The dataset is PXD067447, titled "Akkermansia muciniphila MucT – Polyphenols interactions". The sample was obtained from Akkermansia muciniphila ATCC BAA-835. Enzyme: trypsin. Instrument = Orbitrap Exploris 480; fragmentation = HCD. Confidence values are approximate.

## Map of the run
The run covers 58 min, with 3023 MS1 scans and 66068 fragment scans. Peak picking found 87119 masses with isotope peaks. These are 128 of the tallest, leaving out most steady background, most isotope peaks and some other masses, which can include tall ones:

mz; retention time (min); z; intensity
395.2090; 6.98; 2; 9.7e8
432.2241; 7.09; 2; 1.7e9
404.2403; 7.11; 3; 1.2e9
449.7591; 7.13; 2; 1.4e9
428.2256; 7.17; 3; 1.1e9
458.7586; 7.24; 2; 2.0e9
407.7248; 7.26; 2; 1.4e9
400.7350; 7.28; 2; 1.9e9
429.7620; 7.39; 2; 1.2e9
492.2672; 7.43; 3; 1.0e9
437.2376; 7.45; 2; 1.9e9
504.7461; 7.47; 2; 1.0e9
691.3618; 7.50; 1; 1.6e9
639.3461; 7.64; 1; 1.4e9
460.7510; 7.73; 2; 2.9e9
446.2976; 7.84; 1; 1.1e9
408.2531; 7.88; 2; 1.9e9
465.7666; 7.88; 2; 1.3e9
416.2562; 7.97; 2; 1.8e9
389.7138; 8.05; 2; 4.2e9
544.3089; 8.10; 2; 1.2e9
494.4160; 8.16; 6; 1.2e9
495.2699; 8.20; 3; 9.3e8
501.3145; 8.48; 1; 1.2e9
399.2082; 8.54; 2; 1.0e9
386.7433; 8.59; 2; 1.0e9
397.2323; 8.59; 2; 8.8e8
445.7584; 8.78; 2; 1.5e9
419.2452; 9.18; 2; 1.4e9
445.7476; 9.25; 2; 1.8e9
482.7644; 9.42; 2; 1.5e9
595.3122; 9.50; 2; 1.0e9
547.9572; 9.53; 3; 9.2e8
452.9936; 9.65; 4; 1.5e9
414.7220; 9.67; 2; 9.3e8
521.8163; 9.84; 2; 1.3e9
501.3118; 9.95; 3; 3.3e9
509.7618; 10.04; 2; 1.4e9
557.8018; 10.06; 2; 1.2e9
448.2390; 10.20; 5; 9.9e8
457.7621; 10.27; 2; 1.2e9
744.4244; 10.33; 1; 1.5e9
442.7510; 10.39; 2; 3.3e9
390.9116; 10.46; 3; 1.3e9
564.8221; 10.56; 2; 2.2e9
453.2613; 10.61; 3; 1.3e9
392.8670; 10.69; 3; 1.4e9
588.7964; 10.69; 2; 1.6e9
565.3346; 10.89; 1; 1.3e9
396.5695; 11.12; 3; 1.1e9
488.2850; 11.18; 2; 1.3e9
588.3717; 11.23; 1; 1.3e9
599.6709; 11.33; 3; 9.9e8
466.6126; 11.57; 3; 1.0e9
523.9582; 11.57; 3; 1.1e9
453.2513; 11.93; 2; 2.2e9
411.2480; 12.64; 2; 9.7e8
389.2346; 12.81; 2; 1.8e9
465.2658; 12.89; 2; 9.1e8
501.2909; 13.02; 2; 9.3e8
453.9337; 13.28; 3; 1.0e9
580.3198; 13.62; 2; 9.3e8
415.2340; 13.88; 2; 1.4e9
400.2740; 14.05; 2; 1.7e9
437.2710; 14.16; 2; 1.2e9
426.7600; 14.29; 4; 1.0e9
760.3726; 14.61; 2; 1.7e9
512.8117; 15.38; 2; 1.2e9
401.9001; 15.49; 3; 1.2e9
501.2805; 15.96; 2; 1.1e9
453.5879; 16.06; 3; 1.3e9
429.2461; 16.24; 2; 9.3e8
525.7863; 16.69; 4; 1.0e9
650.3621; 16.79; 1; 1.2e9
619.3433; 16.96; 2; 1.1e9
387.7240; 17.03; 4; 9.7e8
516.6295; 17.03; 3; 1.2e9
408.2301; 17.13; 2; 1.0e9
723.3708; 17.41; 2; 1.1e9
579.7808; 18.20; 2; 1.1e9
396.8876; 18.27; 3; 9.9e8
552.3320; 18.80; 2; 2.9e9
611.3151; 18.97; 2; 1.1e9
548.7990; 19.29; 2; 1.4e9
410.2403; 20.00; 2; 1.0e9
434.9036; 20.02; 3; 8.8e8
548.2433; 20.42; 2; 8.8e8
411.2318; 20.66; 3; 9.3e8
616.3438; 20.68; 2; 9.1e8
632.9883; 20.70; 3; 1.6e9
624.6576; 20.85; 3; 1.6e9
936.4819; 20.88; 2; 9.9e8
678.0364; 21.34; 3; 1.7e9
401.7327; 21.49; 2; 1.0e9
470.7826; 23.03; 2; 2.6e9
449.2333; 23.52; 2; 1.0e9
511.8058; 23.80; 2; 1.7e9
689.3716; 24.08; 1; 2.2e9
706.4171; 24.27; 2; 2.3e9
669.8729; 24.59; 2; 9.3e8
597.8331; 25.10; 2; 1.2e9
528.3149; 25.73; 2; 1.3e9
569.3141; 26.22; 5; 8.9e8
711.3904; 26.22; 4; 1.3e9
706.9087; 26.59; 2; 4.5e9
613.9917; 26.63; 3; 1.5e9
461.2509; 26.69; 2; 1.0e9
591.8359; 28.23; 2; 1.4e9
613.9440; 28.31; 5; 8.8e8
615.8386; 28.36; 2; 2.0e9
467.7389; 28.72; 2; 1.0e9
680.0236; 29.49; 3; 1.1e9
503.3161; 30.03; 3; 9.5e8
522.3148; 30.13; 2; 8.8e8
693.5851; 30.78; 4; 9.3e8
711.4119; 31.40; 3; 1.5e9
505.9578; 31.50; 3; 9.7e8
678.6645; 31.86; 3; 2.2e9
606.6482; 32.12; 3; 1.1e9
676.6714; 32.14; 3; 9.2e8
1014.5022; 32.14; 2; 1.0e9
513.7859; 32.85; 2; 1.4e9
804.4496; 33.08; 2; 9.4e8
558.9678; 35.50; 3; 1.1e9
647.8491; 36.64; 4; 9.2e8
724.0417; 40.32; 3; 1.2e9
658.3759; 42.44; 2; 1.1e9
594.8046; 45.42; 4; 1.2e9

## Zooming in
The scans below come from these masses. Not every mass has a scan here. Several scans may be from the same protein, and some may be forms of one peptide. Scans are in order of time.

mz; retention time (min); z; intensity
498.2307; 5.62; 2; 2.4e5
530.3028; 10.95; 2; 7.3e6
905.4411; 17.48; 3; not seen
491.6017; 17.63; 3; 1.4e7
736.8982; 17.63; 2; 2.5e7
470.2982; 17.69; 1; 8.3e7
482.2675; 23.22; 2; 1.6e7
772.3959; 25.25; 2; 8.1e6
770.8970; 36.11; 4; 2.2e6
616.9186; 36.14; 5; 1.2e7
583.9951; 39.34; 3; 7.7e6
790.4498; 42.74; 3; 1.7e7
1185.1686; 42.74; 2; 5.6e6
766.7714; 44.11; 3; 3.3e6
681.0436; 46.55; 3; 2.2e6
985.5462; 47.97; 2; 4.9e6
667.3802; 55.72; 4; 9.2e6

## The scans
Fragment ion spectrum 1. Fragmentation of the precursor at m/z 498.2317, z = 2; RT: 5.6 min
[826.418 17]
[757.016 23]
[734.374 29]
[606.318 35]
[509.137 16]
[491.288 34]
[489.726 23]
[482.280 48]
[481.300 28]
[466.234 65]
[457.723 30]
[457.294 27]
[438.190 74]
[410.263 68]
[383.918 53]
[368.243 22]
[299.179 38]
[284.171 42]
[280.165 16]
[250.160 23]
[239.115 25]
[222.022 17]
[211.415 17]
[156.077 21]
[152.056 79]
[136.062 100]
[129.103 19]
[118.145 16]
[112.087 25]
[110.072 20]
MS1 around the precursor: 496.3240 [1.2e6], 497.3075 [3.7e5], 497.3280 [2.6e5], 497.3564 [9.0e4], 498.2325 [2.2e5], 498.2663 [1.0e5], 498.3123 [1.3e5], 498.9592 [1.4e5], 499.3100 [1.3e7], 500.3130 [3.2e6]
Peptide call: M(ox)NQDSTRK
Probability correct: 0.75
From: 4-hydroxy-3-methylbut-2-enyl diphosphate reductase (ispH, B2UM22), if the peptide is right
Annotated peaks:
y4: 491.288
y5: 606.318
y6: 734.374
y1-H2O: 129.103
prec-CH4SO(2+): 466.234
prec-NH3(2+): 489.726
immonium R-NH3: 112.087

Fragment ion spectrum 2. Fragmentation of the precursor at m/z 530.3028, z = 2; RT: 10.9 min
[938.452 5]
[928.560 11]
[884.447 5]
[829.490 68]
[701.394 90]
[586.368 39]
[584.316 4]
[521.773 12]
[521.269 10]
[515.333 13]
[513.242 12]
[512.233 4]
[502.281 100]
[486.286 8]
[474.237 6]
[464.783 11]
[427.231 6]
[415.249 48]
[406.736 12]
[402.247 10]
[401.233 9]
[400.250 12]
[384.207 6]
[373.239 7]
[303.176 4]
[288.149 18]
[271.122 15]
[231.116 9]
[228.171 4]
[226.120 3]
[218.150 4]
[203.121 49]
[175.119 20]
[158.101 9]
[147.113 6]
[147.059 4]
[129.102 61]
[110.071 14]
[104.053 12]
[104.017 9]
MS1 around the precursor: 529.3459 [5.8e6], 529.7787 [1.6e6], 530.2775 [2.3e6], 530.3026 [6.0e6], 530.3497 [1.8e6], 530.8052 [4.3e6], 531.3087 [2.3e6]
Peptide call: MVKDAIVQR
Probability correct: 0.99
From: 4-hydroxy-3-methylbut-2-enyl diphosphate reductase (ispH, B2UM22)
Annotated peaks:
y1: 175.119
y2: 303.176
y3: 402.247
y4: 515.333
y5: 586.368
y6: 701.394
y7: 829.490
y7(2+): 415.249
y8: 928.560
y8(2+): 464.783
b2: 231.116
b4: 474.237
y7-NH3(2+): 406.736
a2: 203.121
int VK: 228.171
immonium M: 104.053

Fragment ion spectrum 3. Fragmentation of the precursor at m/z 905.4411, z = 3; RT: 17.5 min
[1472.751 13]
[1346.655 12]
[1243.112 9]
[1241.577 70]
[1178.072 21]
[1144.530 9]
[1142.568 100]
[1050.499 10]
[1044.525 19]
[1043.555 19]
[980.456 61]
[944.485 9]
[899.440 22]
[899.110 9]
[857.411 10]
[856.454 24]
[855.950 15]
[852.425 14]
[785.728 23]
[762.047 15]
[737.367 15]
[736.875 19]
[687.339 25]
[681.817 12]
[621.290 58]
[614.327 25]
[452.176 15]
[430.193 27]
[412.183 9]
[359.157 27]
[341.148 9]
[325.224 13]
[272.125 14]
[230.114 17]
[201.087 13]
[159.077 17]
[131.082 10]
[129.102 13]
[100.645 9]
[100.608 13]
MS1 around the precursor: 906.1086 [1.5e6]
Peptide call: no confident match

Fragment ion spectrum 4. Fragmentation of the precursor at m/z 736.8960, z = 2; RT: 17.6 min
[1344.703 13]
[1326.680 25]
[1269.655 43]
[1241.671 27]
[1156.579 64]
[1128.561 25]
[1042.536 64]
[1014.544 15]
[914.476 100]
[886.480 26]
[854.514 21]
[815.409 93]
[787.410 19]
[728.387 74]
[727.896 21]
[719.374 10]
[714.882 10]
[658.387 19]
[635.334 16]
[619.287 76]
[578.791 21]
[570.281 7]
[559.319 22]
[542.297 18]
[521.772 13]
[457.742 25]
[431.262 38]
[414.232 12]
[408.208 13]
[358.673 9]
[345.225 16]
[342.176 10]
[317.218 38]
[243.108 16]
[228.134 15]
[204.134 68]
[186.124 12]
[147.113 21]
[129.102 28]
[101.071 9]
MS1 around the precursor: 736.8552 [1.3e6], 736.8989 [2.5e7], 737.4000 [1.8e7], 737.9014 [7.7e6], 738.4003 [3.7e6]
Peptide call: RMTTEPVVQNLGK
Probability correct: 0.99
From: 4-hydroxy-3-methylbut-2-enyl diphosphate reductase (ispH, B2UM22)
Annotated peaks:
y1: 147.113
y2: 204.134
y3: 317.218
y4: 431.262
y5: 559.319
y6: 658.387
y8: 854.514
b5: 619.287
b6(2+): 358.673
b7: 815.409
b7(2+): 408.208
b8: 914.476
b8(2+): 457.742
b9: 1042.536
b9(2+): 521.772
b10: 1156.579
b10(2+): 578.791
b11: 1269.655
b11(2+): 635.334
b12: 1326.680
y1-H2O: 129.102
y2-H2O: 186.124
y4-NH3: 414.232
y5-NH3: 542.297
b10-NH3(2+): 570.281
a7: 787.410
a8: 886.480
a9: 1014.544
a11: 1241.671
prec-H2O(2+): 727.896
prec-NH3(2+): 728.387
int VQ: 228.134
int QN: 243.108
int VQN: 342.176
immonium Q: 101.071

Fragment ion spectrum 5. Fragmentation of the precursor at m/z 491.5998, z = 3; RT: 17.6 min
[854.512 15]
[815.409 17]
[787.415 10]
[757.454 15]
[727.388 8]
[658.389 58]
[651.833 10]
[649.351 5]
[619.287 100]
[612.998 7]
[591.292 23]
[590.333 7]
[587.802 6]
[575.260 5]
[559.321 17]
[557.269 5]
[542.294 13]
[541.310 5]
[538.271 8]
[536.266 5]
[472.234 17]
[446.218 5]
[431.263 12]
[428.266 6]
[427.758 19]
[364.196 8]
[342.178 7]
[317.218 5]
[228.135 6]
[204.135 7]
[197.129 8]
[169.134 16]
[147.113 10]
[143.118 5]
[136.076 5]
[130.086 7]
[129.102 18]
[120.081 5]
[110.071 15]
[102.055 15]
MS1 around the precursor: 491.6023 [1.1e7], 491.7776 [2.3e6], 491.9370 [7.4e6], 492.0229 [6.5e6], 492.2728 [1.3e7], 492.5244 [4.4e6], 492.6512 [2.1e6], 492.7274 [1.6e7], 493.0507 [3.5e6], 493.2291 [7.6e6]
The same neutral mass as scan 4, in a different charge state and at about the same time. The peaks in common include that scan's b7, y1, y2, y3, y4, y5, y6 and y8.
Peptide call: RMTTEPVVQNLGK
Probability correct: 0.99
From: 4-hydroxy-3-methylbut-2-enyl diphosphate reductase (ispH, B2UM22)
Annotated peaks:
y1: 147.113
y2: 204.135
y3: 317.218
y4: 431.263
y5: 559.321
y6: 658.389
y7: 757.454
y8: 854.512
y8(2+): 427.758
b5: 619.287
b7: 815.409
y1-H2O: 129.102
y1-NH3: 130.086
y5-NH3: 542.294
b4-H2O: 472.234
a5: 591.292
a7: 787.415
int PV-CO: 169.134
int PV: 197.129
int VQ: 228.135
int VQN: 342.178
immonium E: 102.055

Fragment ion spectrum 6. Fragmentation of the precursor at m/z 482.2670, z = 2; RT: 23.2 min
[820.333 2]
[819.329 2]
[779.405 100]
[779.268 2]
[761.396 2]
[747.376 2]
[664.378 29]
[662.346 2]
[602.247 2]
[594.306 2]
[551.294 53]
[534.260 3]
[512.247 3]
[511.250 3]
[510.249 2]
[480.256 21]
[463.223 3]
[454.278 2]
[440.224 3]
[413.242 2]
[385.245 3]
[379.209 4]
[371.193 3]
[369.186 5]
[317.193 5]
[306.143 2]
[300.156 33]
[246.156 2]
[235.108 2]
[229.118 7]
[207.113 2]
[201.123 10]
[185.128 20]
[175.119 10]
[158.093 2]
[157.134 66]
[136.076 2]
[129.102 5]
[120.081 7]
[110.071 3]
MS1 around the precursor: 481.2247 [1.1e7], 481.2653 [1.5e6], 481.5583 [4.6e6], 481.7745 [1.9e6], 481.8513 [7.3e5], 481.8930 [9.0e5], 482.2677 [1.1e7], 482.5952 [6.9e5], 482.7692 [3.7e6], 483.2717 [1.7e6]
Peptide call: AIDIAYAAR
Probability correct: 0.99
From: 4-hydroxy-3-methylbut-2-enyl diphosphate reductase (ispH, B2UM22)
Annotated peaks:
y1: 175.119
y2: 246.156
y3: 317.193
y4: 480.256
y5: 551.294
y6: 664.378
y7: 779.405
b2: 185.128
b3: 300.156
b4: 413.242
y1-NH3: 158.093
y7-H2O: 761.396
a2: 157.134
a4: 385.245
int ID-CO: 201.123
int AY-CO: 207.113
int ID: 229.118
int AY: 235.108
int AYA: 306.143
immonium Y: 136.076

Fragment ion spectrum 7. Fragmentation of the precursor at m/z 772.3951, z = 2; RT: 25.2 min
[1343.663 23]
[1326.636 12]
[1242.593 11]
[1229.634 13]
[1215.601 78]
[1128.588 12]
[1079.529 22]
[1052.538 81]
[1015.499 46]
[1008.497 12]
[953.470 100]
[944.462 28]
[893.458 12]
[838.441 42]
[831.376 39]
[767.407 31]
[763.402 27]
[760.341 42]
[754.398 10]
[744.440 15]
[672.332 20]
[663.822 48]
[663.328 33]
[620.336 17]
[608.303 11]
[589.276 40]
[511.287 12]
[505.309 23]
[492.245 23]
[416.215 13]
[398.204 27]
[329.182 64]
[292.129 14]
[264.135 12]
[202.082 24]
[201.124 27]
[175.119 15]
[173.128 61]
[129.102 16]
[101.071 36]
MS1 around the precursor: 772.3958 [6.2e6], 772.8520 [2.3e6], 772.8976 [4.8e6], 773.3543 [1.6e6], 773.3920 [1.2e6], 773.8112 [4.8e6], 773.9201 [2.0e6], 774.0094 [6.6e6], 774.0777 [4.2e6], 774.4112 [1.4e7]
Peptide call: SIQYVDAFDTKTR
Probability correct: 0.99
From: 4-hydroxy-3-methylbut-2-enyl diphosphate reductase (ispH, B2UM22)
Annotated peaks:
y1: 175.119
y4: 505.309
y5: 620.336
y6: 767.407
y7: 838.441
y8: 953.470
y9: 1052.538
y10: 1215.601
y10(2+): 608.303
y11: 1343.663
y11(2+): 672.332
b2: 201.124
b3: 329.182
b4: 492.245
y11-NH3: 1326.636
y11-H2O(2+): 663.328
y11-NH3(2+): 663.822
a2: 173.128
int QY-CO: 264.135
int QY: 292.129
immonium Q: 101.071

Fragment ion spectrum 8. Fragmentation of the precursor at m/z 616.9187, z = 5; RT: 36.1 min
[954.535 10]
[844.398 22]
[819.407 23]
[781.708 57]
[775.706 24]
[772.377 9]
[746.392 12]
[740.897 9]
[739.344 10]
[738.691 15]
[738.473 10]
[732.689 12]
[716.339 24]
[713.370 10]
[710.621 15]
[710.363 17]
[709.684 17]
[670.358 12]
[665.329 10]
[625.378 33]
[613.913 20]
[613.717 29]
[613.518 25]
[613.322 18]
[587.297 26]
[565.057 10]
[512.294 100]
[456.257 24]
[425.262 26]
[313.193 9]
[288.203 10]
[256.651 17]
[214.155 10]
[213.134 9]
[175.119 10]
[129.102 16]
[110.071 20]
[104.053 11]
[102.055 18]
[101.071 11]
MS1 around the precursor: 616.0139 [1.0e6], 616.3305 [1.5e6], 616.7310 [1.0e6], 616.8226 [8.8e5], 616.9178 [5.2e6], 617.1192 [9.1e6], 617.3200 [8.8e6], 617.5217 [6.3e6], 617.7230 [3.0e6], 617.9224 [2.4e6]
Peptide call: RAEVMEQVEKEIQQHYQSELISHIR
Probability correct: 0.99
From: 4-hydroxy-3-methylbut-2-enyl diphosphate reductase (ispH, B2UM22)
Annotated peaks:
y1: 175.119
y2: 288.203
y3: 425.262
y3(2+): 213.134
y4: 512.294
y4(2+): 256.651
y5: 625.378
y5(2+): 313.193
y8: 954.535
y16(3+): 670.358
y17(3+): 713.370
y18(3+): 746.392
b4: 456.257
b5: 587.297
b6: 716.339
b7: 844.398
b11(2+): 665.329
b17(3+): 709.684
b18(3+): 738.691
b19(3+): 781.708
b20(3+): 819.407
prec-H2O(5+): 613.322
prec-NH3(5+): 613.518
immonium Q: 101.071
immonium E: 102.055
immonium M: 104.053
immonium H: 110.071
prec-NH3(5+) iso1: 613.717
prec-NH3(5+) iso2: 613.913

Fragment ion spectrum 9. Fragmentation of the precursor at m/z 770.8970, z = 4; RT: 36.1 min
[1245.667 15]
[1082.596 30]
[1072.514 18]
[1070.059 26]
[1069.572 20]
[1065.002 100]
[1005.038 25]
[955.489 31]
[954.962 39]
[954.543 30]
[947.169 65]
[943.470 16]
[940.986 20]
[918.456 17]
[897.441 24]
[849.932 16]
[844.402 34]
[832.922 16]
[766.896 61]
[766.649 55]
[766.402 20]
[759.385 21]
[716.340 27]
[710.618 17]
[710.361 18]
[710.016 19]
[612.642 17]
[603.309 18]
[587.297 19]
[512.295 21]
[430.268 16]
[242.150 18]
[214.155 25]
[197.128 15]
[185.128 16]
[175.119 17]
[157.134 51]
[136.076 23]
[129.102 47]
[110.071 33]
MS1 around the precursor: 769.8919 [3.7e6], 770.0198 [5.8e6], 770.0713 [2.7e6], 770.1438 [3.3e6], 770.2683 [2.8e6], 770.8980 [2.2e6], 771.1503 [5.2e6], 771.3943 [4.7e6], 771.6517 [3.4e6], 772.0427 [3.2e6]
Same neutral mass as scan 8, at another charge and at about the same time. Shared peaks include that scan's b5, b6, b7, y1, y4 and y8.
Peptide call: RAEVMEQVEKEIQQHYQSELISHIR
Probability correct: 0.99
From: 4-hydroxy-3-methylbut-2-enyl diphosphate reductase (ispH, B2UM22)
Annotated peaks:
y1: 175.119
y4: 512.295
y8: 954.543
y9: 1082.596
y10: 1245.667
y15(2+): 940.986
y16(2+): 1005.038
y17(2+): 1069.572
b5: 587.297
b6: 716.340
b7: 844.402
b8: 943.470
b9: 1072.514
b14(2+): 849.932
b15(2+): 918.456
b15(3+): 612.642
prec-H2O(4+): 766.402
prec-NH3(4+): 766.649
int IQ-CO: 214.155
int IQ: 242.150
immonium H: 110.071
immonium Y: 136.076
prec-NH3(4+) iso1: 766.896

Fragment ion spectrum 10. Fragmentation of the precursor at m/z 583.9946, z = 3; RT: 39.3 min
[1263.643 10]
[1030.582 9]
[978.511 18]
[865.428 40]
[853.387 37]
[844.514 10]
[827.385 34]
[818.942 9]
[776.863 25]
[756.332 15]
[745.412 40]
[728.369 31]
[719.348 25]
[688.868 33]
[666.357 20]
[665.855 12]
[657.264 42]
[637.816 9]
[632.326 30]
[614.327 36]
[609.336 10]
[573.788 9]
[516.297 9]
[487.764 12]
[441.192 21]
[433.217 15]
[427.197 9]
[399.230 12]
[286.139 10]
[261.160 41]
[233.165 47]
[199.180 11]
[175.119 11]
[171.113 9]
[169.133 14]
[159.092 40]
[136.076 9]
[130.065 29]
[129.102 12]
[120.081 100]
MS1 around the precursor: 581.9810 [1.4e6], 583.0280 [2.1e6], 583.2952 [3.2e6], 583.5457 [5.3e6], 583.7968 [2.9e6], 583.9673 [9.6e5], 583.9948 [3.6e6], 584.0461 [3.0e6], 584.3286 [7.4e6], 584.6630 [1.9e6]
Peptide call: IFLIGDIIHNPEVNR
Probability correct: 0.99
From: 4-hydroxy-3-methylbut-2-enyl diphosphate reductase (ispH, B2UM22)
Annotated peaks:
y1: 175.119
y5: 614.327
y6: 728.369
y7: 865.428
y7(2+): 433.217
y8: 978.511
y11: 1263.643
y11(2+): 632.326
y12(2+): 688.868
y13(2+): 745.412
y14(2+): 818.942
b2: 261.160
a2: 233.165
int IG: 171.113
int IGD: 286.139
immonium F: 120.081
Likely co-fragmented peptide: IKRPSYVWWNFPVTDYCR/4 at m/z 583.30, with y3 441.192, y5 657.264, y6 756.332, y7 853.387, b8 1030.582

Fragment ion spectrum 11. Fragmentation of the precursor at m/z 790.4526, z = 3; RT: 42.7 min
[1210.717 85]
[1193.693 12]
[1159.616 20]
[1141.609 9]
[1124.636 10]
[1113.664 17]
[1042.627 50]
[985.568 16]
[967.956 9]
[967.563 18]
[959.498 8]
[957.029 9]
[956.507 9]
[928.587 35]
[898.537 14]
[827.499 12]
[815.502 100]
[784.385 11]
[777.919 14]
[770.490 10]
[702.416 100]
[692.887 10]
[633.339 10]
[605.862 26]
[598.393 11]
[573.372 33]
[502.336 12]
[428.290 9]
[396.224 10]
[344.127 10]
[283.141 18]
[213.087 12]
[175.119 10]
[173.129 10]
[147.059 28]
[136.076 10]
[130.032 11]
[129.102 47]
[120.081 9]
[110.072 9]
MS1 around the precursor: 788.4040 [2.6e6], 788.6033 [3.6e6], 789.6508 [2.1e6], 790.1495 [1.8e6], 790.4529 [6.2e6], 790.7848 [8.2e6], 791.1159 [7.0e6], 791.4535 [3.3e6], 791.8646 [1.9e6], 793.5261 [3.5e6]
Peptide call: SLKVGITAGASC(pam)PANLIEATILR
Probability correct: 0.90
From: 4-hydroxy-3-methylbut-2-enyl diphosphate reductase (ispH, B2UM22)
Annotated peaks:
y1: 175.119
y4: 502.336
y5: 573.372
y6: 702.416
y7: 815.502
y8: 928.587
y9: 1042.627
y10: 1113.664
y11: 1210.717
y11(2+): 605.862
y12(2+): 692.887
b4: 428.290
b6: 598.393
b9: 827.499
b10: 898.537
b11: 985.568
b12: 1159.616
b16(2+): 777.919
y11-NH3: 1193.693
b11-H2O: 967.563
b12-H2O: 1141.609
a2: 173.129
int PAN: 283.141
int PANL: 396.224

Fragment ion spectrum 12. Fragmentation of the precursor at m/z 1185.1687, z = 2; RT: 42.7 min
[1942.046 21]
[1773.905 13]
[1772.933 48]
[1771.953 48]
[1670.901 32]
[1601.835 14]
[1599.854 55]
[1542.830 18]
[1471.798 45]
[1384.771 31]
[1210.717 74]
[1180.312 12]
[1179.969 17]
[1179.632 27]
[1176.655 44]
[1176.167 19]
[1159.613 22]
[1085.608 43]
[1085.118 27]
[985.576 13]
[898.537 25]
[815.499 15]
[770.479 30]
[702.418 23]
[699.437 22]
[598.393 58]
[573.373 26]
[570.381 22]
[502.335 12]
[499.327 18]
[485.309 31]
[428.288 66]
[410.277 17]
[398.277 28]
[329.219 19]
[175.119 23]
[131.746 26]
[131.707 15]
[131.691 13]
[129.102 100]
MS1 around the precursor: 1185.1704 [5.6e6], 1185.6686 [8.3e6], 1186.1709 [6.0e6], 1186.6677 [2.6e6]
The same neutral mass as scan 11, in a different charge state and at about the same time. The peaks in common include scan 11's b11, b12, y1, y4, y5, y6, y7 and y11.
Peptide call: SLKVGITAGASC(pam)PANLIEATILR
Probability correct: 0.90
From: 4-hydroxy-3-methylbut-2-enyl diphosphate reductase (ispH, B2UM22)
Annotated peaks:
y1: 175.119
y4: 502.335
y5: 573.373
y6: 702.418
y7: 815.499
y11: 1210.717
y12: 1384.771
y13: 1471.798
y14: 1542.830
y15: 1599.854
y16: 1670.901
y17: 1771.953
y19: 1942.046
y21(2+): 1085.118
b3: 329.219
b4: 428.288
b5: 485.309
b6: 598.393
b7: 699.437
b8: 770.479
b10: 898.537
b11: 985.576
b12: 1159.613
b4-H2O: 410.277
prec-H2O(2+): 1176.167
prec-NH3(2+): 1176.655
int LKVG: 398.277

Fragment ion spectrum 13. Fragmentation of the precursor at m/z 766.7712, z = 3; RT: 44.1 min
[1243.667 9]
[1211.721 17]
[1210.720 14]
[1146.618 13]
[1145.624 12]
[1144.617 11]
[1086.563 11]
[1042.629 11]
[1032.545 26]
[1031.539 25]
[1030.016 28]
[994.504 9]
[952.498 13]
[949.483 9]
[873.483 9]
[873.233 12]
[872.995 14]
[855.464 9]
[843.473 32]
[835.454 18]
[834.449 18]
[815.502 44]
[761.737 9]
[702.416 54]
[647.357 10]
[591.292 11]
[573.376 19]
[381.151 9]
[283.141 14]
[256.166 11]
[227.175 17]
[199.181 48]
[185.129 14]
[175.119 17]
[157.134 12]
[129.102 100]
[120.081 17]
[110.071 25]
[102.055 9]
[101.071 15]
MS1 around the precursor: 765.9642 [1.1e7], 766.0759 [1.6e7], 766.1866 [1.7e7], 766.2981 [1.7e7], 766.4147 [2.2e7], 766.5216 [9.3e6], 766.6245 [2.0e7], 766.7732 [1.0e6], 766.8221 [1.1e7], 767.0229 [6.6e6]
Against scan 12, this peptide measures about 71.03 Da lighter. Shared peaks include scan 12's y1, y5, y6, y7 and y11.
Peptide call: SLKVGITAGASCPANLIEATILR
Probability correct: 0.90
From: 4-hydroxy-3-methylbut-2-enyl diphosphate reductase (ispH, B2UM22)
Annotated peaks:
y1: 175.119
y5: 573.376
y6: 702.416
y7: 815.502
y9: 1042.629
y11: 1210.720
int PAN: 283.141
immonium E: 102.055
y11 iso1: 1211.721

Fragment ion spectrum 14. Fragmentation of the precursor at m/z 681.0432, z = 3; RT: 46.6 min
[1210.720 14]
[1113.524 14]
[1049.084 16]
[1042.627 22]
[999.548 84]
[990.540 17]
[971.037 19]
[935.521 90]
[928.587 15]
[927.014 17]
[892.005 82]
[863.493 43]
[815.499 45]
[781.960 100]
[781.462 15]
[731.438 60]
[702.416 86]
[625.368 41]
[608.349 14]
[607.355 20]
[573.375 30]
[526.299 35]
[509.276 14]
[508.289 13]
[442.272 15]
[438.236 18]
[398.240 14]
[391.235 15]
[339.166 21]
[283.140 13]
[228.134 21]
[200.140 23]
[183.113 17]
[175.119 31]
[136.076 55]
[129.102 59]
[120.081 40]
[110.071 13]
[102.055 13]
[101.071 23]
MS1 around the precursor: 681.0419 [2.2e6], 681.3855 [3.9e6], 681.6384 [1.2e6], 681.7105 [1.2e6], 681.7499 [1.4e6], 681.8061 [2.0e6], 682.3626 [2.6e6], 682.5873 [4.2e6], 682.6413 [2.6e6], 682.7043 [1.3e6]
Peptide call: VGITAGASC(pam)PANLIEATILR
Probability correct: 0.25
From: 4-hydroxy-3-methylbut-2-enyl diphosphate reductase (ispH, B2UM22), if the peptide is right
Annotated peaks:
y1: 175.119
y5: 573.375
y6: 702.416
y7: 815.499
y8: 928.587
y9: 1042.627
y11: 1210.720
b5: 442.272
a2: 129.102
int PAN: 283.140
immonium E: 102.055

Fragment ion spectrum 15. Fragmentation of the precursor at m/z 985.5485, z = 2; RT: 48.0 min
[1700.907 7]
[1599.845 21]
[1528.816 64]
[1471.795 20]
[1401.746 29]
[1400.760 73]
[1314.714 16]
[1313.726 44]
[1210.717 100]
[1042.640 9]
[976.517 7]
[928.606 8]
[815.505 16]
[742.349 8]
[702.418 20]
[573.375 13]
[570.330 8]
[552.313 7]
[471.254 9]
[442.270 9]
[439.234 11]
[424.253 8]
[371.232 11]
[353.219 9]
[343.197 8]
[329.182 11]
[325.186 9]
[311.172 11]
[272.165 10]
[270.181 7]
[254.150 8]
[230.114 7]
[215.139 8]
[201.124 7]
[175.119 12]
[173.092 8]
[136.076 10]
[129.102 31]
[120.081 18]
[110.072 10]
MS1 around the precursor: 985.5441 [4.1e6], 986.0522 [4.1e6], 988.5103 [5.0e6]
Compared with scan 13, this peptide measures about 328.21 Da lighter. Recurring here: that scan's y1, y5, y6, y7, y9 and y11.
Peptide call: VGITAGASCPANLIEATILR
Probability correct: 0.90
From: 4-hydroxy-3-methylbut-2-enyl diphosphate reductase (ispH, B2UM22)
Annotated peaks:
y1: 175.119
y5: 573.375
y6: 702.418
y7: 815.505
y9: 1042.640
y11: 1210.717
y12: 1313.726
y13: 1400.760
y14: 1471.795
y15: 1528.816
y16: 1599.845
y17: 1700.907
b3: 270.181
b4: 371.232
b5: 442.270
b7: 570.330
b4-H2O: 353.219
b5-H2O: 424.253
b7-H2O: 552.313
b9-H2O: 742.349
a2: 129.102
int TA: 173.092
int IT: 215.139
int TAG: 230.114
int GITA: 343.197

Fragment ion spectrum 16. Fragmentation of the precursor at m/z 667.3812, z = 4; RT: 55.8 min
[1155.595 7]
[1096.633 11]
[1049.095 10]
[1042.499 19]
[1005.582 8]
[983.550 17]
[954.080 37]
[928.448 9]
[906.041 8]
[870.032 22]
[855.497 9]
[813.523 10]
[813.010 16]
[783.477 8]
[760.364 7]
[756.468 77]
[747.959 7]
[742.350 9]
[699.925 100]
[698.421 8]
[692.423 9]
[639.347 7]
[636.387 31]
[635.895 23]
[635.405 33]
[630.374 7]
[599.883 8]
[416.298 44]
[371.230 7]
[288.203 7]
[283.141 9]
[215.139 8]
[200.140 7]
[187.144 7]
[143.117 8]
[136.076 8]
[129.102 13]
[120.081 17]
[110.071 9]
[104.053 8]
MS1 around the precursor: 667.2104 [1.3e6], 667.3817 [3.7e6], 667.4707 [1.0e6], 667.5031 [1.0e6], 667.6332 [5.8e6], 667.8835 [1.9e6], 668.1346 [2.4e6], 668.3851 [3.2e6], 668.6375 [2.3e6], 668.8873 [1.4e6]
Peptide call: VGITAGASCPANLIEATILRIADLRK
Probability correct: 0.90
From: 4-hydroxy-3-methylbut-2-enyl diphosphate reductase (ispH, B2UM22)
Annotated peaks:
y3: 416.298
y10(2+): 599.883
y11(2+): 635.405
y12(2+): 699.925
y13(2+): 756.468
y14(2+): 813.010
y15(2+): 870.032
y17(2+): 954.080
y17(3+): 636.387
y18(2+): 1005.582
y19(2+): 1049.095
b4: 371.230
b9: 760.364
b11: 928.448
b12: 1042.499
y3-NH3(2+): 200.140
y6-NH3: 698.421
y13-NH3(2+): 747.959
b8-H2O: 639.347
b9-H2O: 742.350
a2: 129.102
int IT-CO: 187.144
int IT: 215.139
int PAN: 283.141

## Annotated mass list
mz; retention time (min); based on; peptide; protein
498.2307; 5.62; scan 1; M(ox)NQDSTRK (uncertain); ispH, if the peptide is right
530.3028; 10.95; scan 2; MVKDAIVQR; ispH
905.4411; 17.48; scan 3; unlabelled; -
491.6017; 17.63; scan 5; RMTTEPVVQNLGK; ispH
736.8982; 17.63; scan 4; RMTTEPVVQNLGK; ispH
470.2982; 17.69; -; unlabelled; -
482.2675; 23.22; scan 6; AIDIAYAAR; ispH
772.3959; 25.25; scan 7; SIQYVDAFDTKTR; ispH
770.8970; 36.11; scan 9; RAEVMEQVEKEIQQHYQSELISHIR; ispH
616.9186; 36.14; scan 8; RAEVMEQVEKEIQQHYQSELISHIR; ispH
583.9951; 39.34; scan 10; IFLIGDIIHNPEVNR; ispH
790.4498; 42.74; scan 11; SLKVGITAGASC(pam)PANLIEATILR; ispH
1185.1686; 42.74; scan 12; SLKVGITAGASC(pam)PANLIEATILR; ispH
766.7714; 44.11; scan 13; SLKVGITAGASCPANLIEATILR; ispH
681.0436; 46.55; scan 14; VGITAGASC(pam)PANLIEATILR (only a guess); ispH, if the peptide is right
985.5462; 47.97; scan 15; VGITAGASCPANLIEATILR; ispH
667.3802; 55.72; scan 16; VGITAGASCPANLIEATILRIADLRK; ispH

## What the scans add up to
- Scans 2, 4, 5, 6, 7, 8, 9, 10, 11, 12, 13, 15 and 16: 9 peptides of 4-hydroxy-3-methylbut-2-enyl diphosphate reductase (ispH, B2UM22). These scans cover residues 15-39, 67-75, 83-97, 264-272, 342-354 and 358-399 of its 399 residues. Scans 1 and 14 may belong here too.